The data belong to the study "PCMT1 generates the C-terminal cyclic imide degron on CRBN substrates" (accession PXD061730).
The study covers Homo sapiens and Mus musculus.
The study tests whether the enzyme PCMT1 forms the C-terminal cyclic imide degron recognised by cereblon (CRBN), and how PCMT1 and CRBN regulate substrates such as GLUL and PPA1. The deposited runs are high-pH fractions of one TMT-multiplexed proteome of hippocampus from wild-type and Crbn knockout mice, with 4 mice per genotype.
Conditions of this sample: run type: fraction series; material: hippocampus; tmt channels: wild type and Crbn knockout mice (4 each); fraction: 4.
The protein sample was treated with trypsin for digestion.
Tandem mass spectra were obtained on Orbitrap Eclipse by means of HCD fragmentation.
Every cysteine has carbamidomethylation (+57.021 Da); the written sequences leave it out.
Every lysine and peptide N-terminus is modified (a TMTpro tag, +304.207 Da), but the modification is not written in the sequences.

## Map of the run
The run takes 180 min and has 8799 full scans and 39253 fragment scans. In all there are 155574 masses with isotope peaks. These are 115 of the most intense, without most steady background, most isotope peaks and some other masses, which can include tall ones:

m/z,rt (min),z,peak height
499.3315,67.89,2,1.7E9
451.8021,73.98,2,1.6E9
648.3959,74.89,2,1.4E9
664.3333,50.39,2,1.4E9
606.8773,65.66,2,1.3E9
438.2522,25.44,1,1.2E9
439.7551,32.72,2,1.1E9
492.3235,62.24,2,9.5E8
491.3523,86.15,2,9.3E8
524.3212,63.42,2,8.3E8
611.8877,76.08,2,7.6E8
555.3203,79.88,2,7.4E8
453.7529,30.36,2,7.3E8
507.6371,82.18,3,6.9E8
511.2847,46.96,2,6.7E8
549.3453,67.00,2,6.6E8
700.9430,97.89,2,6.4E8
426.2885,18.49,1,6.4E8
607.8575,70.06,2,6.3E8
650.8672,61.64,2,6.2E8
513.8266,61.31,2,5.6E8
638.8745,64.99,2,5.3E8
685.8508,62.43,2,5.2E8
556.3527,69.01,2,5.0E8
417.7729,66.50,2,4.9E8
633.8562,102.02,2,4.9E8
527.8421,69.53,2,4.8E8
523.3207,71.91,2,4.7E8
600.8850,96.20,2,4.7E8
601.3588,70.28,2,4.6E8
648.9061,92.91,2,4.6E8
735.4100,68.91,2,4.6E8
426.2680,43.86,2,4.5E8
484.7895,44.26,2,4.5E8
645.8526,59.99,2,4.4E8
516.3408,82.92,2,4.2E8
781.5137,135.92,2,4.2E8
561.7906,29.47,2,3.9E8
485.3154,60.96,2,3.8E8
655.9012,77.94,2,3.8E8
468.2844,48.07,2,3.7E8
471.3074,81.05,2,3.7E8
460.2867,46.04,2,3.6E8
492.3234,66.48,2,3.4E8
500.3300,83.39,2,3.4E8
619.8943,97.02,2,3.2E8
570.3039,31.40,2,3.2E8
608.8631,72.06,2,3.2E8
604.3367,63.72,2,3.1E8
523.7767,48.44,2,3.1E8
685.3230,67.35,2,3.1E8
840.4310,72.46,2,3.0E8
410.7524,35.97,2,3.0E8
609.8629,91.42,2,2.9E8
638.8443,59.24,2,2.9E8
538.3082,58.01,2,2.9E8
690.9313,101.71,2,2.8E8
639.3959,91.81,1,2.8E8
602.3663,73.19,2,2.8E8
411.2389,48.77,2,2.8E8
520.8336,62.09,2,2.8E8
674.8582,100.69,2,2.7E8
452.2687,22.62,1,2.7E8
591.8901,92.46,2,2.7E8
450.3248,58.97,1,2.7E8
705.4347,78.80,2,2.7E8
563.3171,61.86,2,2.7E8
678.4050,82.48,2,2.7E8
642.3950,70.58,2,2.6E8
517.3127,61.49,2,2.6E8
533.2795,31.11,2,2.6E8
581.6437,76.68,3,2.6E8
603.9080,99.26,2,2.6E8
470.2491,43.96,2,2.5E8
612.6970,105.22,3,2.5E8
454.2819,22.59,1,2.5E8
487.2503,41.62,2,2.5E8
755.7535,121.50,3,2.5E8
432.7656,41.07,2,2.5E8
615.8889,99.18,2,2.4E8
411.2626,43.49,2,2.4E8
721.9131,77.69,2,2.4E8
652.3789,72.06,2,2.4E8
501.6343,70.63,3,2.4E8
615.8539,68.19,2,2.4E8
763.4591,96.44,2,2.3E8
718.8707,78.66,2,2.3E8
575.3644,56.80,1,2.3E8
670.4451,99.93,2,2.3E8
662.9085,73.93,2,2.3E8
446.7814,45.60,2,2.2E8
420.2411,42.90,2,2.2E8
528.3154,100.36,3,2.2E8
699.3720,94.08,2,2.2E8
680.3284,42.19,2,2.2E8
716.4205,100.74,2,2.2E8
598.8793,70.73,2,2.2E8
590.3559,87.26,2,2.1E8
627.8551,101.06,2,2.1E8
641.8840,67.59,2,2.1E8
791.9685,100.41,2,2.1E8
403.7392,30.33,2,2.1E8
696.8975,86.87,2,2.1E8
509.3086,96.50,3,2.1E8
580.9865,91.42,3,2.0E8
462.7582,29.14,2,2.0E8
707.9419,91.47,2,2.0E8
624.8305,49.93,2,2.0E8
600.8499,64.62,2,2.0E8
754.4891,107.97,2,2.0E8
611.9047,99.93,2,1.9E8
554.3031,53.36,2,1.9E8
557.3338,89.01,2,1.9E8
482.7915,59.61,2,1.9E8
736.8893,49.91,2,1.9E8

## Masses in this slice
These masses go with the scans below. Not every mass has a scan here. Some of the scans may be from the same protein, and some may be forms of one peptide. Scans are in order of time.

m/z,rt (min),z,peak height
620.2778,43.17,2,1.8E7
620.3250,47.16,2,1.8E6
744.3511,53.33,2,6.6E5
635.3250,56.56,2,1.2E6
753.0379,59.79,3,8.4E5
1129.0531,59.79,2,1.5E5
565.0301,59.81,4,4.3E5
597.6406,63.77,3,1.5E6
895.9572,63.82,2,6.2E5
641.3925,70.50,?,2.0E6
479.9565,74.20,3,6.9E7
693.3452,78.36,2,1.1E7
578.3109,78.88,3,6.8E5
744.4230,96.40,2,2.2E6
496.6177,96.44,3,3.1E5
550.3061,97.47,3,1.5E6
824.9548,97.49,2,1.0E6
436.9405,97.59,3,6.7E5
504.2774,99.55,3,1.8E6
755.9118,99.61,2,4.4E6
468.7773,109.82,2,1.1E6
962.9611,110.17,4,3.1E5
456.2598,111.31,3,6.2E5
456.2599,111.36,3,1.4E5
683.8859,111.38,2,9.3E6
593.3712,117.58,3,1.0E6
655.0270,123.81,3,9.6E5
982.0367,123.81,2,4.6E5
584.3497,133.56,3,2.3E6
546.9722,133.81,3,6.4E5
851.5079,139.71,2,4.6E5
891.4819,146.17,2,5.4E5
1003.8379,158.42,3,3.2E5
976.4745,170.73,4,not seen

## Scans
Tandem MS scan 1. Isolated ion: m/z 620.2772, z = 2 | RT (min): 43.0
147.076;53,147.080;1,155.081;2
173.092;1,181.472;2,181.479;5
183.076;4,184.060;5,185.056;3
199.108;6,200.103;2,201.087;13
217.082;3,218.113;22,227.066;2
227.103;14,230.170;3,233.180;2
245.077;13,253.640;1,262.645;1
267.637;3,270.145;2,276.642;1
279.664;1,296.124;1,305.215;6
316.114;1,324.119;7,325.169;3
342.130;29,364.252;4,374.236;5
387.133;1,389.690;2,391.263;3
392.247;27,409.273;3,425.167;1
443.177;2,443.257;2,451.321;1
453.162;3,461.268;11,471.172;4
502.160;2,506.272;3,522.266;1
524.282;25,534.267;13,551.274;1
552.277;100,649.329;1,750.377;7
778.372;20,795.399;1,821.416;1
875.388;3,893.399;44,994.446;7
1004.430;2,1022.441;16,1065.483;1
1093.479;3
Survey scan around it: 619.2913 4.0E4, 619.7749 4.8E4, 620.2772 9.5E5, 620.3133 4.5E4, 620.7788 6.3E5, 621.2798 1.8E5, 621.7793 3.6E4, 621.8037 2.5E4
Top hit: SCPEDEAQ - confident
Ions assigned: 147.08 = y1+, 199.11 = PE-CO internal, 200.10 = y2-H2O+, 201.09 = y2-NH3+, 217.08 = ED-CO internal, 218.11 = y2+, 227.07 = ED-H2O internal, 227.10 = PE internal, 245.08 = ED internal, 305.22 = whole tag, 316.11 = DEA internal, 324.12 = PED-H2O internal, 342.13 = PED internal, 364.25 = a1+, 387.13 = CPE internal, 392.25 = b1+, 471.17 = PEDE internal, 502.16 = CPED internal, 524.28 = a2+, 534.27 = b2-H2O+, 552.28 = b2+, 649.33 = b3+, 750.38 = a4+, 778.37 = b4+, 875.39 = b5-H2O+, 893.40 = b5+, 994.45 = a6+, 1004.43 = b6-H2O+, 1022.44 = b6+, 1065.48 = a7+, 1093.48 = b7+

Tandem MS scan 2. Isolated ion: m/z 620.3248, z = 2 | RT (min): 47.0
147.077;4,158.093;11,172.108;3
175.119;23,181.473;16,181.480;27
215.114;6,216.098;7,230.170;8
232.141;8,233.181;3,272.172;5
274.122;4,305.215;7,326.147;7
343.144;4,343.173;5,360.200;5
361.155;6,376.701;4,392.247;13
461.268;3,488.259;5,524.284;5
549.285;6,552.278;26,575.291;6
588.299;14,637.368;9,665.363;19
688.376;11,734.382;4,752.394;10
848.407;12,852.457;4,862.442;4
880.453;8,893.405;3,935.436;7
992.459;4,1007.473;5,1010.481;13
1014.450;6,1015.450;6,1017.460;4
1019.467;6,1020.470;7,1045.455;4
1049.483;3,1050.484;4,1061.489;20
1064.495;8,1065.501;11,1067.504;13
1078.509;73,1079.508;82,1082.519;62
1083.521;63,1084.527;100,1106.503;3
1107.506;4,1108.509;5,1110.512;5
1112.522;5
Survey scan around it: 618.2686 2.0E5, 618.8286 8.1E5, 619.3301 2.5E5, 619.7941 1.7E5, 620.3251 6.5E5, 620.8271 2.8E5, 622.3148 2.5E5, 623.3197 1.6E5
Top hit: SCLSQQGR - confident
Ions assigned: 158.09 = y1-NH3+, 175.12 = y1+, 215.11 = y2-NH3+, 232.14 = y2+, 305.22 = whole tag, 343.14 = CLS-H2O internal, 343.17 = y3-NH3+, 360.20 = y3+, 361.16 = CLS internal, 392.25 = b1+, 488.26 = y4+, 524.28 = a2+, 552.28 = b2+, 575.29 = y5+, 637.37 = a3+, 665.36 = b3+, 688.38 = y6+, 734.38 = b4-H2O+, 752.39 = b4+, 848.41 = y7+, 852.46 = a5+, 862.44 = b5-H2O+, 880.45 = b5+

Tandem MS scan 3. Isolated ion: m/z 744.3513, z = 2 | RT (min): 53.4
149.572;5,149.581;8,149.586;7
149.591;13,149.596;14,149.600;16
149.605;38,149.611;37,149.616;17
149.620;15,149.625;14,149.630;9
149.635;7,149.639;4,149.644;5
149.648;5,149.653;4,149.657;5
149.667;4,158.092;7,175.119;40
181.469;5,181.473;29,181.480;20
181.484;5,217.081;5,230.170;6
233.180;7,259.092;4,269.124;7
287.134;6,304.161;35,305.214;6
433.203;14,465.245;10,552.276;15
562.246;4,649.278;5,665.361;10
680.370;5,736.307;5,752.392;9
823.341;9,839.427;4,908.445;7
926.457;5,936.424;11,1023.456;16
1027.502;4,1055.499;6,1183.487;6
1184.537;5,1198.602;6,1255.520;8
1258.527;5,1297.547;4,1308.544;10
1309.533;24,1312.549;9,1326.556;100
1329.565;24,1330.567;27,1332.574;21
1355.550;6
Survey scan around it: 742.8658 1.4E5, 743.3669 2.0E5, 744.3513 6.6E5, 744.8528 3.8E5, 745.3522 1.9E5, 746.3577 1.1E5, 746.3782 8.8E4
Top hit: CSLSSSEEER - confident
Ions assigned: 158.09 = y1-NH3+, 175.12 = y1+, 287.13 = y2-NH3+, 304.16 = y2+, 305.21 = whole tag, 433.20 = y3+, 465.25 = b1+, 552.28 = b2+, 562.25 = y4+, 649.28 = y5+, 665.36 = b3+, 736.31 = y6+, 752.39 = b4+, 823.34 = y7+, 839.43 = b5+, 908.45 = b6-H2O+, 926.46 = b6+, 936.42 = y8+, 1023.46 = y9+, 1027.50 = a7+, 1055.50 = b7+, 1184.54 = b8+

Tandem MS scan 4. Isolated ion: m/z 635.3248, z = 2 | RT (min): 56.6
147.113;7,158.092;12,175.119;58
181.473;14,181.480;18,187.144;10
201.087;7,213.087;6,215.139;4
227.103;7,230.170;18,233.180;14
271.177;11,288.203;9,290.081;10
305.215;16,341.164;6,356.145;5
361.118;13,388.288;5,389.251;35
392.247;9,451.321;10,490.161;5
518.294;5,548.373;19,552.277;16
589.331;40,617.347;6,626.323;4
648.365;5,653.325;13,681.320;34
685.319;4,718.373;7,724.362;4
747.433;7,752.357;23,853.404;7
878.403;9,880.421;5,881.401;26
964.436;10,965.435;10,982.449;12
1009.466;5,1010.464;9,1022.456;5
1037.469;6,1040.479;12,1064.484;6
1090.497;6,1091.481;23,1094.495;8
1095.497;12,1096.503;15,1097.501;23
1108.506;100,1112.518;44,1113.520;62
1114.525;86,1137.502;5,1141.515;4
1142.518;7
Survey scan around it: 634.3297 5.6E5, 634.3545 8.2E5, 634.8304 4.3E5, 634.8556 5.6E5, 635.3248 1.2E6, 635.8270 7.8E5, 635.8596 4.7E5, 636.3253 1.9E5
Top hit: SCEAETLR - confident
Ions assigned: 158.09 = y1-NH3+, 175.12 = y1+, 271.18 = y2-NH3+, 288.20 = y2+, 305.22 = whole tag, 361.12 = CEA internal, 389.25 = y3+, 392.25 = b1+, 490.16 = CEAE internal, 518.29 = y4+, 552.28 = b2+, 589.33 = y5+, 626.32 = parent-H2O++, 653.33 = a3+, 681.32 = b3+, 718.37 = y6+, 724.36 = a4+, 752.36 = b4+, 853.40 = a5+, 878.40 = y7+, 881.40 = b5+, 964.44 = b6-H2O+, 965.44 = b6-H2O+ M+1, 982.45 = b6+

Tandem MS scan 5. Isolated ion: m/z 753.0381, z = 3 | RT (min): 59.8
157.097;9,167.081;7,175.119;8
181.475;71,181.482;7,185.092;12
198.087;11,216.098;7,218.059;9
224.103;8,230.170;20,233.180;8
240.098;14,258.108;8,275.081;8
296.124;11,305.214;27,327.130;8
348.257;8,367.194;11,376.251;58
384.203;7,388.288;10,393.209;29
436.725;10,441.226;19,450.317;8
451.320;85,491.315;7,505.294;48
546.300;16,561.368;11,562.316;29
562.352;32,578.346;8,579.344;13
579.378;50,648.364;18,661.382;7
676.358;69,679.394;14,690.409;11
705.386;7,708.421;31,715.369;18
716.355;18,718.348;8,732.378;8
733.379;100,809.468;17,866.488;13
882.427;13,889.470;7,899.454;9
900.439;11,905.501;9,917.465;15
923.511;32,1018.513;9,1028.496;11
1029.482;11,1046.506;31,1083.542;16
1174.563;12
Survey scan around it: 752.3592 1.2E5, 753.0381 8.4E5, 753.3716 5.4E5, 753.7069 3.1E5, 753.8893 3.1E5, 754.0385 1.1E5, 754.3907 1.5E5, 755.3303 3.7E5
Top hit: AEGNGPSEQCGGTEQK - confident
Ions assigned: 157.10 = PS-CO internal, 167.08 = PS-H2O internal, 185.09 = PS internal, 198.09 = GGT-H2O internal, 216.10 = GGT internal, 218.06 = CG internal, 240.10 = EQ-H2O internal, 258.11 = EQ internal, 275.08 = CGG internal, 305.21 = whole tag, 348.26 = a1+, 376.25 = b1+, 451.32 = y1+, 505.29 = b2+, 561.37 = y2-H2O+, 562.32 = b3+, 562.35 = y2-NH3+, 579.38 = y2+, 648.36 = a4+, 676.36 = b4+, 690.41 = y3-H2O+, 705.39 = a5+, 708.42 = y3+, 715.37 = b5-H2O+, 716.36 = b5-NH3+, 733.38 = b5+, 809.47 = y4+, 866.49 = y5+, 889.47 = a7+, 899.45 = b7-H2O+, 900.44 = b7-NH3+, 905.50 = y6-H2O+, 917.47 = b7+, 923.51 = y6+, 1018.51 = a8+, 1028.50 = b8-H2O+, 1029.48 = b8-NH3+, 1046.51 = b8+, 1083.54 = y7+, 1174.56 = b9+

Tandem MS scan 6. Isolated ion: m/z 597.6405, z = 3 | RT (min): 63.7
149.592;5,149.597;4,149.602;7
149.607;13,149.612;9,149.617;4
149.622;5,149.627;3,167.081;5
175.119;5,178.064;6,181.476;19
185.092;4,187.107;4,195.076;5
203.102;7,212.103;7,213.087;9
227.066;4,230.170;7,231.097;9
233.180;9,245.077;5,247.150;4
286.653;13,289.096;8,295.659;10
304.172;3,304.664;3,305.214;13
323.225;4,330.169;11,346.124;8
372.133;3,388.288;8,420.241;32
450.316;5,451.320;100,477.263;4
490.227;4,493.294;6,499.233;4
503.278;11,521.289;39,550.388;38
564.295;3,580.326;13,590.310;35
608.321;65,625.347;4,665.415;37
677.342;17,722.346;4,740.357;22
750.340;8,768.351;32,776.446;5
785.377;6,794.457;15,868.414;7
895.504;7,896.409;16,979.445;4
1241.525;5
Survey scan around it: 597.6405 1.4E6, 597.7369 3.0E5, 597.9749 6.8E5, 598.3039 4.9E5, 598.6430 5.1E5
Top hit: DTSCQTEDVK - confident
Ions assigned: 203.10 = TE-CO internal, 213.09 = TE-H2O internal, 227.07 = ED-H2O internal, 231.10 = TE internal, 245.08 = ED internal, 289.10 = CQ internal, 305.21 = whole tag, 346.12 = TED internal, 420.24 = b1+, 451.32 = y1+, 493.29 = a2+, 503.28 = b2-H2O+, 521.29 = b2+, 550.39 = y2+, 580.33 = a3+, 590.31 = b3-H2O+, 608.32 = b3+, 665.42 = y3+, 677.34 = y9-H2O++, 740.36 = a4+, 750.34 = b4-H2O+, 768.35 = b4+, 776.45 = y4-H2O+, 794.46 = y4+, 868.41 = a5+, 895.50 = y5+, 896.41 = b5+, 979.45 = b6-H2O+, 1241.53 = b8+

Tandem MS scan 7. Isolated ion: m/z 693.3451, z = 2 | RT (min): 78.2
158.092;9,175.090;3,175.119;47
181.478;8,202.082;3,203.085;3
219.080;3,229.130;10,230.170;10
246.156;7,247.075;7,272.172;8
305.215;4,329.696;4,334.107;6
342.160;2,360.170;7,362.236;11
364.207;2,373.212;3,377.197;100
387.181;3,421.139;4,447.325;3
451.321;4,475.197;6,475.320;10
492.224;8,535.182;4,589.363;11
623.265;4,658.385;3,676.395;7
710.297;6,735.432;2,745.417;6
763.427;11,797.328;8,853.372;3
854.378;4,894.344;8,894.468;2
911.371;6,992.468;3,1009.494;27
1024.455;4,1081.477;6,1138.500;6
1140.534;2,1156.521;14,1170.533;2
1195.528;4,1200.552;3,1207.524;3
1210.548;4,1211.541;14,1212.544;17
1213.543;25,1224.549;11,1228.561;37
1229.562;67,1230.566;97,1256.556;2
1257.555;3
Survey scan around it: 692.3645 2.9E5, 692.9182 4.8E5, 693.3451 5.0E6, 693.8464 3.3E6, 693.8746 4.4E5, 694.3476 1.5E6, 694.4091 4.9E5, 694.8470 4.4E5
Top hit: GLNSSMDMAR - confident
Ions assigned: 158.09 = y1-NH3+, 175.09 = MA-CO internal, 175.12 = y1+, 202.08 = NS internal, 203.09 = MA internal, 219.08 = SM internal, 229.13 = y2-NH3+, 246.16 = y2+, 247.08 = MD internal, 305.22 = whole tag, 334.11 = SMD internal, 360.17 = y3-NH3+, 362.24 = b1+, 377.20 = y3+, 421.14 = SSMD internal, 447.33 = a2+, 475.20 = y4-NH3+, 475.32 = b2+, 492.22 = y4+, 589.36 = b3+, 623.27 = y5+, 658.39 = b4-H2O+, 676.40 = b4+, 710.30 = y6+, 735.43 = a5+, 745.42 = b5-H2O+, 763.43 = b5+, 797.33 = y7+, 894.34 = y8-NH3+, 894.47 = b6+, 911.37 = y8+, 992.47 = b7-NH3+, 1009.49 = b7+, 1024.46 = y9+, 1140.53 = b8+

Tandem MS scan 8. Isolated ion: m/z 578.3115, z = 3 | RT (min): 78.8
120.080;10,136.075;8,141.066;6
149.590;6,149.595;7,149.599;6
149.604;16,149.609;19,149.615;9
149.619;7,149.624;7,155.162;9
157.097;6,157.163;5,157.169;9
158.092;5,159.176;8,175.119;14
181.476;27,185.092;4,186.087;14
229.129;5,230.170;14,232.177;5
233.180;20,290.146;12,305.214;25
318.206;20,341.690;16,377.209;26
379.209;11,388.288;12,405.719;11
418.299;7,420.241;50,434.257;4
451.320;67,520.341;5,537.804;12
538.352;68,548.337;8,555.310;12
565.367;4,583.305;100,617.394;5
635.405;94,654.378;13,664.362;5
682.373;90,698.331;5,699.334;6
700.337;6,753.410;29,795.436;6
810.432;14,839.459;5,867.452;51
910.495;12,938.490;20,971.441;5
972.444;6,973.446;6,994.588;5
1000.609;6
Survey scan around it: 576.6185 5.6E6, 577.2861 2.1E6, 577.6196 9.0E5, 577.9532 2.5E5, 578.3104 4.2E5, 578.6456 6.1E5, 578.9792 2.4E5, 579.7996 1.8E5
Top hit: DYVAGGACPSK - confident
Ions assigned: 136.08 = imm Y, 157.10 = PS-CO internal, 185.09 = PS internal, 186.09 = AGG internal, 305.21 = whole tag, 318.21 = y3++, 420.24 = b1+, 451.32 = y1+, 520.34 = y2-H2O+, 538.35 = y2+, 555.31 = a2+, 583.31 = b2+, 617.39 = y3-H2O+, 635.41 = y3+, 654.38 = a3+, 664.36 = b3-H2O+, 682.37 = b3+, 753.41 = b4+, 795.44 = y4+, 810.43 = b5+, 839.46 = a6+, 867.45 = b6+, 910.50 = a7+, 938.49 = b7+

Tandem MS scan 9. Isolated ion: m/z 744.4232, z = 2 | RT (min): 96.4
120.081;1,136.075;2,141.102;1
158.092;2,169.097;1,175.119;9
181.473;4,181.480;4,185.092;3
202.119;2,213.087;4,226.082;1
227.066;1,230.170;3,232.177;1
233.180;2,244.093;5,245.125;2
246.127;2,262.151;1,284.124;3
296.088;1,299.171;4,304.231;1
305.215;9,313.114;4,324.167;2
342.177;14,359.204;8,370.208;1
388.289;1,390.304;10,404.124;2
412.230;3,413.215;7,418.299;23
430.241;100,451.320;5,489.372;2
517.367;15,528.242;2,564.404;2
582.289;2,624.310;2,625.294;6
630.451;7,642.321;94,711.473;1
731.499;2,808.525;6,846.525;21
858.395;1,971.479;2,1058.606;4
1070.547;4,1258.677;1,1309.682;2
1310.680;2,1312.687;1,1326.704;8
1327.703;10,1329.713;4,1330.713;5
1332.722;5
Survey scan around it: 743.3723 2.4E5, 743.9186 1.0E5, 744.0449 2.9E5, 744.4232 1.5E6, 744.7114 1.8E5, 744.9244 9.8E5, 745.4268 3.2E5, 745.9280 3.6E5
Top hit: LVLTDPDAPSR - confident
Ions assigned: 141.10 = AP-CO internal, 158.09 = y1-NH3+, 169.10 = AP internal, 175.12 = y1+, 185.09 = PS internal, 213.09 = DP internal, 245.13 = y2-NH3+, 262.15 = y2+, 284.12 = PDA internal, 305.22 = whole tag, 342.18 = y3-NH3+, 359.20 = y3+, 390.30 = a1+, 412.23 = y4-H2O+, 413.22 = y4-NH3+, 418.30 = b1+, 430.24 = y4+, 489.37 = a2+, 517.37 = b2+, 528.24 = y5-NH3+, 624.31 = y6-H2O+, 625.29 = y6-NH3+, 630.45 = b3+, 642.32 = y6+, 731.50 = b4+, 846.53 = b5+, 858.40 = y8+, 971.48 = y9+, 1058.61 = b7+, 1070.55 = y10+

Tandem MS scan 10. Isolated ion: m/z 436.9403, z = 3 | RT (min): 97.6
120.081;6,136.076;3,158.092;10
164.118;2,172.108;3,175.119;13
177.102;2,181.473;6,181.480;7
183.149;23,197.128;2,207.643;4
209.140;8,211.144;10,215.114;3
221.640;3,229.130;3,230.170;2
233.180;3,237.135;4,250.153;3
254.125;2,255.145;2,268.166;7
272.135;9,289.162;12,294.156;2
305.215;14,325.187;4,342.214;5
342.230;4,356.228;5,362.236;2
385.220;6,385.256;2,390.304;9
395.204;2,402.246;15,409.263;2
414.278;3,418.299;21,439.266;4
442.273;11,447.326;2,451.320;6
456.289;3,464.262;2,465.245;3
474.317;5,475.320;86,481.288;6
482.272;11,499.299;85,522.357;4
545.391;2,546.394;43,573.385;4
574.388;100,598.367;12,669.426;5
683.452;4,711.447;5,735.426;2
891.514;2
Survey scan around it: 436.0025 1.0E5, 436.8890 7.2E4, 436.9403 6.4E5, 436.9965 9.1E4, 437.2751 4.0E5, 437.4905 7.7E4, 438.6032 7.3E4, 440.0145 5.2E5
Top hit: IGVHVPLGGR - confident
Ions assigned: 158.09 = y1-NH3+, 175.12 = y1+, 183.15 = PL-CO internal, 197.13 = VP internal, 209.14 = VH-CO internal, 211.14 = PL internal, 215.11 = y2-NH3+, 237.14 = VH internal, 250.15 = y5++, 268.17 = PLG internal, 272.14 = y3-NH3+, 289.16 = y3+, 294.16 = GVH internal, 305.22 = whole tag, 325.19 = PLGG internal, 356.23 = b4++, 385.22 = y4-NH3+, 390.30 = a1+, 402.25 = y4+, 418.30 = b1+, 447.33 = a2+, 475.32 = b2+, 482.27 = y5-NH3+, 499.30 = y5+, 546.39 = a3+, 574.39 = b3+, 598.37 = y6+, 683.45 = a4+, 711.45 = b4+, 735.43 = y7+, 891.51 = y9+

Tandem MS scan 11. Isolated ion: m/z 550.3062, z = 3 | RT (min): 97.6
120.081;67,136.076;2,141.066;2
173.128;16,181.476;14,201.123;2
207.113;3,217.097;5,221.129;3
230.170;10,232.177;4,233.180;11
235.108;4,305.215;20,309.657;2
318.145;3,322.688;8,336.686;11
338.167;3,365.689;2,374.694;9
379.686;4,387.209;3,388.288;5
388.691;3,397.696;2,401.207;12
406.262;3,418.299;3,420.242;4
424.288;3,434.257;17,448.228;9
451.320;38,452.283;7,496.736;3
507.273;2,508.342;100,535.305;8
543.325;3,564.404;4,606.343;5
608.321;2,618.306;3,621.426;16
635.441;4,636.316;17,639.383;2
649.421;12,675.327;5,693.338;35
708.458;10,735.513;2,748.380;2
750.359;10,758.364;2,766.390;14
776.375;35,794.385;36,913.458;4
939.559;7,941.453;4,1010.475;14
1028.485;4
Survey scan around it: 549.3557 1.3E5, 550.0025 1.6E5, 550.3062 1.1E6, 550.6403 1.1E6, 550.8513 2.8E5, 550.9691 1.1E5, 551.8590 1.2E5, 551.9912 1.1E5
Top hit: EDSGTFSLGK - confident
Ions assigned: 120.08 = imm F, 173.13 = SL-CO internal, 201.12 = SL internal, 207.11 = FS-CO internal, 217.10 = FS-H2O internal, 235.11 = FS internal, 305.22 = whole tag, 406.26 = a1+, 434.26 = b1+, 451.32 = y1+, 508.34 = y2+, 618.31 = b3-H2O+, 621.43 = y3+, 636.32 = b3+, 675.33 = b4-H2O+, 693.34 = b4+, 708.46 = y4+, 766.39 = a5+, 776.38 = b5-H2O+, 794.39 = b5+, 913.46 = a6+, 941.45 = b6+, 1010.48 = b7-H2O+, 1028.49 = b7+

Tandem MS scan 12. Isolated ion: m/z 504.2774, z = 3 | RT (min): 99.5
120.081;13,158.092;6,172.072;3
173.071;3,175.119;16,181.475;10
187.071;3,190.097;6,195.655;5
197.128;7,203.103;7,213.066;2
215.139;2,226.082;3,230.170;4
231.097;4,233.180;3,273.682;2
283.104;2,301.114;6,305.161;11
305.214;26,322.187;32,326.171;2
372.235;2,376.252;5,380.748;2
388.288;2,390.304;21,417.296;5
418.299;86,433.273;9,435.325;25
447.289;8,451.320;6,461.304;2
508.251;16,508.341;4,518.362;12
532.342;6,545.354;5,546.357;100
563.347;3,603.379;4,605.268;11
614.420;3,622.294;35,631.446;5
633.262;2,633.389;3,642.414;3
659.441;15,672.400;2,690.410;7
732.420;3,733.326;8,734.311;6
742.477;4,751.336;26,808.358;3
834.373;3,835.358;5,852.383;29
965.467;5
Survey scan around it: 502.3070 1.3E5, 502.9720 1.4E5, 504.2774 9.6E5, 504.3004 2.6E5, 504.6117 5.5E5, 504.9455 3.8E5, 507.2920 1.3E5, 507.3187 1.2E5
Top hit: LQITENGEFR - confident
Ions assigned: 120.08 = imm F, 158.09 = y1-NH3+, 172.07 = NG internal, 175.12 = y1+, 187.07 = GE internal, 197.13 = IT-H2O internal, 203.10 = TE-CO internal, 215.14 = IT internal, 231.10 = TE internal, 283.10 = ENG-H2O internal, 301.11 = ENG internal, 305.16 = y2-NH3+, 305.21 = whole tag, 322.19 = y2+, 390.30 = a1+, 418.30 = b1+, 508.25 = y4+, 518.36 = a2+, 546.36 = b2+, 605.27 = y5-NH3+, 622.29 = y5+, 631.45 = a3+, 642.41 = b3-NH3+, 659.44 = b3+, 733.33 = y6-H2O+, 734.31 = y6-NH3+, 742.48 = b4-H2O+, 751.34 = y6+, 834.37 = y7-H2O+, 835.36 = y7-NH3+, 852.38 = y7+, 965.47 = y8+

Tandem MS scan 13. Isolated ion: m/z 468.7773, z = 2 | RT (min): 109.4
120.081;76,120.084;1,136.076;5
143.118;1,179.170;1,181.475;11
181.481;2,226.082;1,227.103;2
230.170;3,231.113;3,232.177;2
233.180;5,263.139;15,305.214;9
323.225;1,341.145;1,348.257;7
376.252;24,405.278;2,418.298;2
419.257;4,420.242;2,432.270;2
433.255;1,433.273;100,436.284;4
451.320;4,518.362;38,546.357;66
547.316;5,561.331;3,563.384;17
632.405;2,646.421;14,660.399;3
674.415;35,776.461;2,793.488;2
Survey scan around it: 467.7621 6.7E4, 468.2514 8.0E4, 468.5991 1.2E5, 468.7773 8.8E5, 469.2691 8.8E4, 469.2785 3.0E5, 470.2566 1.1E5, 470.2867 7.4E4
Top hit: no peptide assigned

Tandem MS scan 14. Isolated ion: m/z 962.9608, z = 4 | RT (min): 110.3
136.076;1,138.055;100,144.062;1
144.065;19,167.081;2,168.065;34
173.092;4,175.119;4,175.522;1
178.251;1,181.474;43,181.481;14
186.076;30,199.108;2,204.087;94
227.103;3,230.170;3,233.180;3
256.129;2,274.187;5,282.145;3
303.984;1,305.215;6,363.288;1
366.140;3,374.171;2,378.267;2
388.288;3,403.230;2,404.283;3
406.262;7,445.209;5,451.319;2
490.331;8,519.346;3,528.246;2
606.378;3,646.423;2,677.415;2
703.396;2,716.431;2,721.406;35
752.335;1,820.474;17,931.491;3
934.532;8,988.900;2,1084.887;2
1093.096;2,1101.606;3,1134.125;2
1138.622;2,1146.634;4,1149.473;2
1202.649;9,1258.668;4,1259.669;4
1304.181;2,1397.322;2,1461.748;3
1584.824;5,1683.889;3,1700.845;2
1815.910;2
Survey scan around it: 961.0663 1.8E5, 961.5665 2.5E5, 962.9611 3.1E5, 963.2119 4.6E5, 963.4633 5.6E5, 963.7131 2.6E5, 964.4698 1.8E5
Top hit: TLSDVPSAAPQNLSLEVR with an N-glycan of about 1648 Da, composition not settled - probable
Ions assigned: 138.06 = HexNAc fragment oxonium, 144.07 = HexNAc fragment oxonium, 168.07 = HexNAc-2H2O oxonium, 175.12 = y1+, 186.08 = HexNAc-H2O oxonium, 204.09 = HexNAc oxonium, 256.13 = PSA internal, 274.19 = y2+, 305.22 = whole tag, 366.14 = HexHexNAc oxonium, 378.27 = a1+, 403.23 = y3+, 406.26 = b1+, 519.35 = b2+, 606.38 = b3+, 703.40 = b4-H2O+, 716.43 = y6+, 721.41 = b4+, 820.47 = b5+, 1146.63 = b9+, 1202.65 = Y1++, 1304.18 = Y2++

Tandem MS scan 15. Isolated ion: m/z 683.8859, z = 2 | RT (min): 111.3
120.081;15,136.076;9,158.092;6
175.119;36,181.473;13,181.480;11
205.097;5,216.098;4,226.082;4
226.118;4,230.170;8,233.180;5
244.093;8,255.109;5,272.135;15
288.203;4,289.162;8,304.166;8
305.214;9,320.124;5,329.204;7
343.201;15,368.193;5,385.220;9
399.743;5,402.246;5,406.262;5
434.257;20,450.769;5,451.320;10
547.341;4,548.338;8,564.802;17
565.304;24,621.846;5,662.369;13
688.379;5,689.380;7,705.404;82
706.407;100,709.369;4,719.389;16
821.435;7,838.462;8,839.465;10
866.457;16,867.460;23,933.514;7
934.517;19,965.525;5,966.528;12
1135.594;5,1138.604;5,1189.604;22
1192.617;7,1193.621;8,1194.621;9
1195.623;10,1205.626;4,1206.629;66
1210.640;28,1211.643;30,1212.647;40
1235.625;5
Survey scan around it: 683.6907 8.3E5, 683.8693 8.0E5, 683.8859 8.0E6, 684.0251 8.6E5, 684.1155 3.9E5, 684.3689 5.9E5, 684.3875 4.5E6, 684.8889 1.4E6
Top hit: EIDGFVLNR - confident
Ions assigned: 120.08 = imm F, 158.09 = y1-NH3+, 175.12 = y1+, 272.14 = y2-NH3+, 289.16 = y2+, 304.17 = GFV internal, 305.21 = whole tag, 320.12 = DGF internal, 385.22 = y3-NH3+, 402.25 = y3+, 406.26 = a1+, 434.26 = b1+, 547.34 = b2+, 662.37 = b3+, 688.38 = y6-NH3+, 705.40 = y6+, 719.39 = b4+, 838.46 = a5+, 866.46 = b5+, 933.51 = y8+, 965.53 = b6+

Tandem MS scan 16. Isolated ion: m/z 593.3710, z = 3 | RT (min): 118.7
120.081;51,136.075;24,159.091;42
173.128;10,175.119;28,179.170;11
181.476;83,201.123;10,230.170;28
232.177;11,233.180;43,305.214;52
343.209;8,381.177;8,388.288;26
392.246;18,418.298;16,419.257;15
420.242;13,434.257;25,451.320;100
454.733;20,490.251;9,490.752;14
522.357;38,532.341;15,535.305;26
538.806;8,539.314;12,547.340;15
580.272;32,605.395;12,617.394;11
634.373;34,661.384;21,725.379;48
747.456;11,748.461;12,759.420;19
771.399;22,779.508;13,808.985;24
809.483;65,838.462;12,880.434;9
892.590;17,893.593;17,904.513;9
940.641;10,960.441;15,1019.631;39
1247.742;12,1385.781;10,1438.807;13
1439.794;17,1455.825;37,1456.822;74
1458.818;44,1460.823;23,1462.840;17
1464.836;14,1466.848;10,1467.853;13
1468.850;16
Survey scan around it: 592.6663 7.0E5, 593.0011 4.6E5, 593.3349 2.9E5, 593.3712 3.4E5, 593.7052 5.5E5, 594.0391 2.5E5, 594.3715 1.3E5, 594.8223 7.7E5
Top hit: SFADIGKK - probable
Ions assigned: 120.08 = imm F, 305.21 = whole tag, 392.25 = b1+, 451.32 = y1+, 539.31 = b2+, 725.38 = b4+, 838.46 = b5+, 940.64 = y3+
Probable second peptide in the scan: NIEVPFKPAR, 3+, precursor 593.70. Ions: 175.12 = y1+, 343.21 = y3+, 532.34 = b2+, 661.38 = b3+, 1019.63 = y6+, 1247.74 = y8+

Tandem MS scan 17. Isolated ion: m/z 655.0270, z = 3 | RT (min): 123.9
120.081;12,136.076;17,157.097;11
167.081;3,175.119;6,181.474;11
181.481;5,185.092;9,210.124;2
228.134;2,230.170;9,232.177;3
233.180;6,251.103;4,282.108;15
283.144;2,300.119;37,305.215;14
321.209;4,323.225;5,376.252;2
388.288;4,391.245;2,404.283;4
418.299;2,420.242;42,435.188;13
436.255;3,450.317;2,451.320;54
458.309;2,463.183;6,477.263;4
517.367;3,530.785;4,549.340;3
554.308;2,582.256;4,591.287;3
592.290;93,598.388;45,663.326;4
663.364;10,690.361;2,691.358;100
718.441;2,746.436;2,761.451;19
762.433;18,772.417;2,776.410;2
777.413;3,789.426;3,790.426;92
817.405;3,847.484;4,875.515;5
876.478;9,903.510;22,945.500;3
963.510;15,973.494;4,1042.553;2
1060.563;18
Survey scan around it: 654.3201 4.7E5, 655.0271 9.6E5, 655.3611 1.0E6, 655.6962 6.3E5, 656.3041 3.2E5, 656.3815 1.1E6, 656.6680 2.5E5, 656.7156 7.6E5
Top hit: N[+0.9840]GDVVIPSDYFK - confident
Ions assigned: 120.08 = imm F, 136.08 = imm Y, 157.10 = PS-CO internal, 167.08 = PS-H2O internal, 185.09 = PS internal, 282.11 = PSD-H2O internal, 300.12 = PSD internal, 305.22 = whole tag, 420.24 = b1+, 451.32 = y1+, 463.18 = PSDY internal, 477.26 = b2+, 530.79 = y6++, 592.29 = b3+, 598.39 = y2+, 663.36 = a4+, 691.36 = b4+, 761.45 = y3+, 762.43 = a5+, 772.42 = y11++, 790.43 = b5+, 875.52 = a6+, 876.48 = y4+, 903.51 = b6+, 945.50 = y5-H2O+, 963.51 = y5+, 1042.55 = y6-H2O+, 1060.56 = y6+

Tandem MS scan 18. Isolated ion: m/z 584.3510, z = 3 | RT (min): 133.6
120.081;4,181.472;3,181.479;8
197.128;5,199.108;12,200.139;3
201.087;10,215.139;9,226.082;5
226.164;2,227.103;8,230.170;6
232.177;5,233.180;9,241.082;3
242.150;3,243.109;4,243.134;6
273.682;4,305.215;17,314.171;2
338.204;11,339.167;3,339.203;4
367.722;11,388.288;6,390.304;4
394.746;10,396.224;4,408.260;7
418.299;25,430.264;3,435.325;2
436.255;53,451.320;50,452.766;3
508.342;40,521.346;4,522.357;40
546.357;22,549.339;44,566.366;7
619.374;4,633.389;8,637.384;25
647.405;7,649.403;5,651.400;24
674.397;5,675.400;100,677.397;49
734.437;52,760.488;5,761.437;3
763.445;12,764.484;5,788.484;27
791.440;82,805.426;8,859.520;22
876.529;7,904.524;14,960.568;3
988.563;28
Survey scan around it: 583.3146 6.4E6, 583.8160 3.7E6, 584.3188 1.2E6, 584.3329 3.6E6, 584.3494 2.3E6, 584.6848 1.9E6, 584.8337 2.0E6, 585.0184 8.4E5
Top hit: MLQNLLPEGK - confident
Ions assigned: 199.11 = PE-CO internal, 226.16 = y1++, 227.10 = PE internal, 242.15 = LQ internal, 243.11 = QN internal, 305.22 = whole tag, 367.72 = y4++, 408.26 = a1+, 436.26 = b1+, 451.32 = y1+, 508.34 = y2+, 521.35 = a2+, 549.34 = b2+, 619.37 = y3-H2O+, 637.38 = y3+, 649.40 = a3+, 677.40 = b3+, 734.44 = y4+, 763.45 = a4+, 791.44 = b4+, 876.53 = a5+, 904.52 = b5+

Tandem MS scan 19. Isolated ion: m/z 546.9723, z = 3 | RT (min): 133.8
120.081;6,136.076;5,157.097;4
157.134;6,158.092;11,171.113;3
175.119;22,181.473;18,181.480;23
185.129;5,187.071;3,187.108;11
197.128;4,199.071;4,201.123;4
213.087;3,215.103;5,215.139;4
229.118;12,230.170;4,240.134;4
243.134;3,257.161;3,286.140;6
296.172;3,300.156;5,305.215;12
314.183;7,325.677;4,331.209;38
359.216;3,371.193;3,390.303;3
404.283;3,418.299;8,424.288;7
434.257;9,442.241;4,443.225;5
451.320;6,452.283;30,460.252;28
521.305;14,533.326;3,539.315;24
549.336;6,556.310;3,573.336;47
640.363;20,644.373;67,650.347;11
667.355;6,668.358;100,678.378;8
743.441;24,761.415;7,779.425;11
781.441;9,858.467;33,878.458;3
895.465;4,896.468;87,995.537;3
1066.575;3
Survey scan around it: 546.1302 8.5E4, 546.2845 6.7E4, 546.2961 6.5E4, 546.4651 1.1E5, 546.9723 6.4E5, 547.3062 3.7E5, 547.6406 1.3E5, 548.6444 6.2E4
Top hit: FSEIDVALEGVR - confident
Ions assigned: 120.08 = imm F, 157.10 = GV internal, 157.13 = AL-CO internal, 158.09 = y1-NH3+, 171.11 = VA internal, 175.12 = y1+, 185.13 = AL internal, 187.07 = EG internal, 187.11 = DV-CO internal, 201.12 = ID-CO internal, 215.10 = DV internal, 215.14 = EI-CO internal, 229.12 = ID internal, 243.13 = EI internal, 257.16 = y2-NH3+, 286.14 = DVA internal, 300.16 = LEG internal, 305.22 = whole tag, 314.18 = y3-NH3+, 331.21 = y3+, 371.19 = ALEG internal, 424.29 = a1+, 442.24 = y4-H2O+, 443.23 = y4-NH3+, 452.28 = b1+, 460.25 = y4+, 521.31 = b2-H2O+, 539.32 = b2+, 556.31 = y5-NH3+, 573.34 = y5+, 640.36 = a3+, 644.37 = y6+, 650.35 = b3-H2O+, 668.36 = b3+, 743.44 = y7+, 781.44 = b4+, 858.47 = y8+, 878.46 = b5-H2O+, 896.47 = b5+, 995.54 = b6+, 1066.58 = b7+

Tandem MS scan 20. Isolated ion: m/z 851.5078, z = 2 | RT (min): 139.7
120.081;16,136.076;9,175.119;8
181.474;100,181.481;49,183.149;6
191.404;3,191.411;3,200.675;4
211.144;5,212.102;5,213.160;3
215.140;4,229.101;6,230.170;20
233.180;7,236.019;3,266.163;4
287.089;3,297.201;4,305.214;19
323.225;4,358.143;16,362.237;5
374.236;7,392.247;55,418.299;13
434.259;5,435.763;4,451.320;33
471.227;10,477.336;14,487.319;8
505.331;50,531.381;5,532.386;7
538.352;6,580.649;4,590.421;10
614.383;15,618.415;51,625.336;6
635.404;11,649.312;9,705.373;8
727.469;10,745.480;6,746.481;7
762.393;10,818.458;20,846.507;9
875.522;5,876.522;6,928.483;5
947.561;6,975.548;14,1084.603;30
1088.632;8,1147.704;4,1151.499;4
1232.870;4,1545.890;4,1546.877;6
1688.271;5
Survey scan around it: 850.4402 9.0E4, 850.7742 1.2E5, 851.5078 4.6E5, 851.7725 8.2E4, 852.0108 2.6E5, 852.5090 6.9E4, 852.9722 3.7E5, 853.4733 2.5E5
Top hit: SILPMELYK - confident
Ions assigned: 136.08 = imm Y, 305.21 = whole tag, 358.14 = PME internal, 392.25 = b1+, 451.32 = y1+, 471.23 = LPME internal, 477.34 = a2+, 487.32 = b2-H2O+, 505.33 = b2+, 590.42 = a3+, 614.38 = y2+, 618.42 = b3+, 727.47 = y3+, 846.51 = b5+, 947.56 = a6+, 975.55 = b6+, 1084.60 = y6+, 1088.63 = b7+

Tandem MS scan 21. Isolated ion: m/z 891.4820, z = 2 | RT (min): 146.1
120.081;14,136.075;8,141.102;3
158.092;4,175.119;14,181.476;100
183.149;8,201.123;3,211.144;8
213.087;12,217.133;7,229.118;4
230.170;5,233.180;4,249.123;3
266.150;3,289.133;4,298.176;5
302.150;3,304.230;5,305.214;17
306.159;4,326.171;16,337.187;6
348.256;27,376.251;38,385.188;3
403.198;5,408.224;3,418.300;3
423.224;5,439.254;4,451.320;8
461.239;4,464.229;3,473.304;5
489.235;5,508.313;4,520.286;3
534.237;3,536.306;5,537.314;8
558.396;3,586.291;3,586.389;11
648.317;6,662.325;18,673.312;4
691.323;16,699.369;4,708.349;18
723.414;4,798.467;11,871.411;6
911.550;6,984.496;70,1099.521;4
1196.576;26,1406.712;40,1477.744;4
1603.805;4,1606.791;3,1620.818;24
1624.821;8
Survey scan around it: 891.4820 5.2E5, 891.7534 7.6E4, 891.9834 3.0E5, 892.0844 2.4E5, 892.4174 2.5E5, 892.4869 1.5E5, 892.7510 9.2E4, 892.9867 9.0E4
Top hit: APLPDLYPFGTMR - confident
Ions assigned: 120.08 = imm F, 136.08 = imm Y, 158.09 = y1-NH3+, 175.12 = y1+, 183.15 = PL-CO internal, 201.12 = DL-CO internal, 211.14 = PL internal, 213.09 = PD internal, 229.12 = DL internal, 289.13 = y2-NH3+, 302.15 = PFG internal, 305.21 = whole tag, 306.16 = y2+, 326.17 = LPD internal, 348.26 = a1+, 376.25 = b1+, 403.20 = PFGT internal, 423.22 = PLPD internal, 439.25 = LPDL internal, 464.23 = y4+, 473.30 = b2+, 489.24 = PDLY internal, 534.24 = PFGTM internal, 536.31 = PLPDL internal, 558.40 = a3+, 586.39 = b3+, 691.32 = y6-NH3+, 699.37 = PLPDLY internal, 708.35 = y6+, 798.47 = b5+, 871.41 = y7+, 911.55 = b6+, 984.50 = y8+, 1099.52 = y9+, 1196.58 = y10+, 1406.71 = y12+

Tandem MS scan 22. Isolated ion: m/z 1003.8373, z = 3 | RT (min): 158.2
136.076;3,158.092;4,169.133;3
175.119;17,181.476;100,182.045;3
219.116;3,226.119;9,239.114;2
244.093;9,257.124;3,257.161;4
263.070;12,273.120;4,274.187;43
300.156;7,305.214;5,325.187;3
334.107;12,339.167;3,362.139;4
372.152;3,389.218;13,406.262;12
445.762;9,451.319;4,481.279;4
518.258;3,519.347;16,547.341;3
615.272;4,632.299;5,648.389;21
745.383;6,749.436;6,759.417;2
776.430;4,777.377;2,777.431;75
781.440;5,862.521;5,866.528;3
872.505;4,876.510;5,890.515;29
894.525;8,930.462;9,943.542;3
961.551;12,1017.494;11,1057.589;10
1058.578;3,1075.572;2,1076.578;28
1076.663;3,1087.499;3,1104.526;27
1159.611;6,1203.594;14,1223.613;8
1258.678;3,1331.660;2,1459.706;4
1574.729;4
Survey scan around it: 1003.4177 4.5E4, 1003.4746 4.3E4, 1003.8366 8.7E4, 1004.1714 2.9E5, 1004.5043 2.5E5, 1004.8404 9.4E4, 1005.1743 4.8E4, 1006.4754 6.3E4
Top hit: TLEEIADM[+15.9949]VLDQQVSSGQLNEDVR - possible; TIEEIADM[+15.9949]VLDQQVSSGQLNEDVR - possible
The sequence fits with Ile and with Leu.
Ions assigned (best match): 158.09 = y1-NH3+, 175.12 = y1+, 244.09 = DQ internal, 257.12 = QQ internal, 257.16 = y2-NH3+, 263.07 = DM[+15.9949] internal, 273.12 = SGQ internal, 274.19 = y2+, 300.16 = IAD internal, 305.21 = whole tag, 334.11 = ADM[+15.9949] internal, 362.14 = DM[+15.9949]V internal, 372.15 = DQQ internal, 389.22 = y3+, 406.26 = b1+, 518.26 = y4+, 519.35 = b2+, 615.27 = y5-NH3+, 632.30 = y5+, 648.39 = b3+, 745.38 = y6+, 749.44 = a4+, 759.42 = b4-H2O+, 777.43 = b4+, 862.52 = a5+, 872.51 = b5-H2O+, 890.52 = b5+, 930.46 = y8+, 943.54 = b6-H2O+, 961.55 = b6+, 1017.49 = y9+, 1076.58 = b7+, 1087.50 = y10-NH3+, 1104.53 = y10+, 1159.61 = b8-CH4SO+, 1203.59 = y11+, 1223.61 = b8+, 1258.68 = b9-CH4SO+, 1331.66 = y12+, 1459.71 = y13+, 1574.73 = y14+

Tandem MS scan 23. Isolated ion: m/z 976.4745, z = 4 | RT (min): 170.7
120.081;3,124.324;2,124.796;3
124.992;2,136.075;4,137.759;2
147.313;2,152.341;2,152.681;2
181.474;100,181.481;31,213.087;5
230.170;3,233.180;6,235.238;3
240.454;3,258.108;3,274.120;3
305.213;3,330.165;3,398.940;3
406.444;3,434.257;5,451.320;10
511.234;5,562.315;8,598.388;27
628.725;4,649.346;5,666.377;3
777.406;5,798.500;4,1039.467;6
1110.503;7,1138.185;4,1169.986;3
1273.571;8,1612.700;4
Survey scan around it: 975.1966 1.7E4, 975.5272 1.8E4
Top hit: EQSQM[+15.9949]DAYTSDEQESLEVAIQCLETVFK - probable
Ions assigned: 120.08 = imm F, 136.08 = imm Y, 305.21 = whole tag, 330.17 = ESL internal, 434.26 = b1+, 451.32 = y1+, 562.32 = b2+, 598.39 = y2+, 649.35 = b3+, 777.41 = b4+, 798.50 = y4+, 1039.47 = b6+, 1110.50 = b7+, 1273.57 = b8+

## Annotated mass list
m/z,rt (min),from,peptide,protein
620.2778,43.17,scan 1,SCPEDEAQ,CBX3
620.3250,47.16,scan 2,SCLSQQGR,Nhsl1
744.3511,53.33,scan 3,CSLSSSEEER,Nhsl1
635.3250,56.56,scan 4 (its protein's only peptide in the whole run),SCEAETLR,Mycbp2 (rests on one peptide)
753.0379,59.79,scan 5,AEGNGPSEQCGGTEQK,Nhsl1
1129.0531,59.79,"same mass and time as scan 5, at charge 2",AEGNGPSEQCGGTEQK,Nhsl1
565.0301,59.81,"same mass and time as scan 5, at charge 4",AEGNGPSEQCGGTEQK,Nhsl1
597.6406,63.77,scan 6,DTSCQTEDVK,Nhsl1
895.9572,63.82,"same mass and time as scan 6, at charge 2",DTSCQTEDVK,Nhsl1
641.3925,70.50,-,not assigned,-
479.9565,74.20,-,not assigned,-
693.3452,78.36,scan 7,GLNSSMDMAR,Syngap1
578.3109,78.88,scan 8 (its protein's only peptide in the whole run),DYVAGGACPSK,Rdh13 (rests on one peptide)
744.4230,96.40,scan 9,LVLTDPDAPSR,Pebp1
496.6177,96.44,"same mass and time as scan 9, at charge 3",LVLTDPDAPSR,Pebp1
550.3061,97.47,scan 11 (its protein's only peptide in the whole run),EDSGTFSLGK,Prkra (rests on one peptide)
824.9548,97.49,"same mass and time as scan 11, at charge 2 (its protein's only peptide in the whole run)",EDSGTFSLGK,Prkra (rests on one peptide)
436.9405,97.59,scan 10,IGVHVPLGGR,Slc4a10
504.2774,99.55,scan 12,LQITENGEFR,Syngap1 (or a close relative)
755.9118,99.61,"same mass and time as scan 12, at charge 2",LQITENGEFR,Syngap1 (or a close relative)
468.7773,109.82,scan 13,not assigned,-
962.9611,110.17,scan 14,"TLSDVPSAAPQNLSLEVR with an N-glycan of about 1648 Da, composition not settled",Neo1
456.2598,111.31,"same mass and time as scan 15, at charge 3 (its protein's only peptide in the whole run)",EIDGFVLNR,Cryl1 (rests on one peptide)
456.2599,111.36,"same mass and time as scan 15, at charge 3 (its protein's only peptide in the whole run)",EIDGFVLNR,Cryl1 (rests on one peptide)
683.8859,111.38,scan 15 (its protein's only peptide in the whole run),EIDGFVLNR,Cryl1 (rests on one peptide)
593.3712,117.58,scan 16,SFADIGKK,Slc4a10 (or a close relative)
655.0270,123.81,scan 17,N[+0.9840]GDVVIPSDYFK,Neo1
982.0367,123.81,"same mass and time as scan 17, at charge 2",N[+0.9840]GDVVIPSDYFK,Neo1
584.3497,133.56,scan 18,MLQNLLPEGK,Ces1c
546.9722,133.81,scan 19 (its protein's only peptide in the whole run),FSEIDVALEGVR,Efhd1 (rests on one peptide)
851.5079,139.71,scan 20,SILPMELYK,Syngap1
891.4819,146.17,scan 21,APLPDLYPFGTMR,DDX17
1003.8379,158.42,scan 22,TLEEIADM[+15.9949]VLDQQVSSGQLNEDVR (I or L uncertain),Slc4a10
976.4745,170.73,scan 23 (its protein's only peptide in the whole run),EQSQM[+15.9949]DAYTSDEQESLEVAIQCLETVFK,Sgtb (rests on one peptide)

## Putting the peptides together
- Scans 2, 3, 5 and 6: 4 peptides of NHS-like protein 1 (Nhsl1, Q8CAF4). These scans cover residues 161-170, 265-274, 1300-1307 and 1571-1586 of its 1587 residues.
- Scans 7, 12 and 20: 3 peptides of Ras/Rap GTPase-activating protein SynGAP (Syngap1, F6SEU4). These scans cover residues 410-418, 776-785 and 1326-1335 of its 1340 residues. 1 of the peptides could also come from a close relative.
- Scans 10, 16 and 22: 3 peptides of Sodium-driven chloride bicarbonate exchanger (Slc4a10, Q5DTL9). These scans cover residues 50-59, 187-210 and 238-245 of its 1118 residues. 1 of the peptides could also come from a close relative.
- Scans 14 and 17: 2 peptides of Neogenin (Neo1, P97798). These scans cover residues 388-399 and 659-676 of its 1492 residues.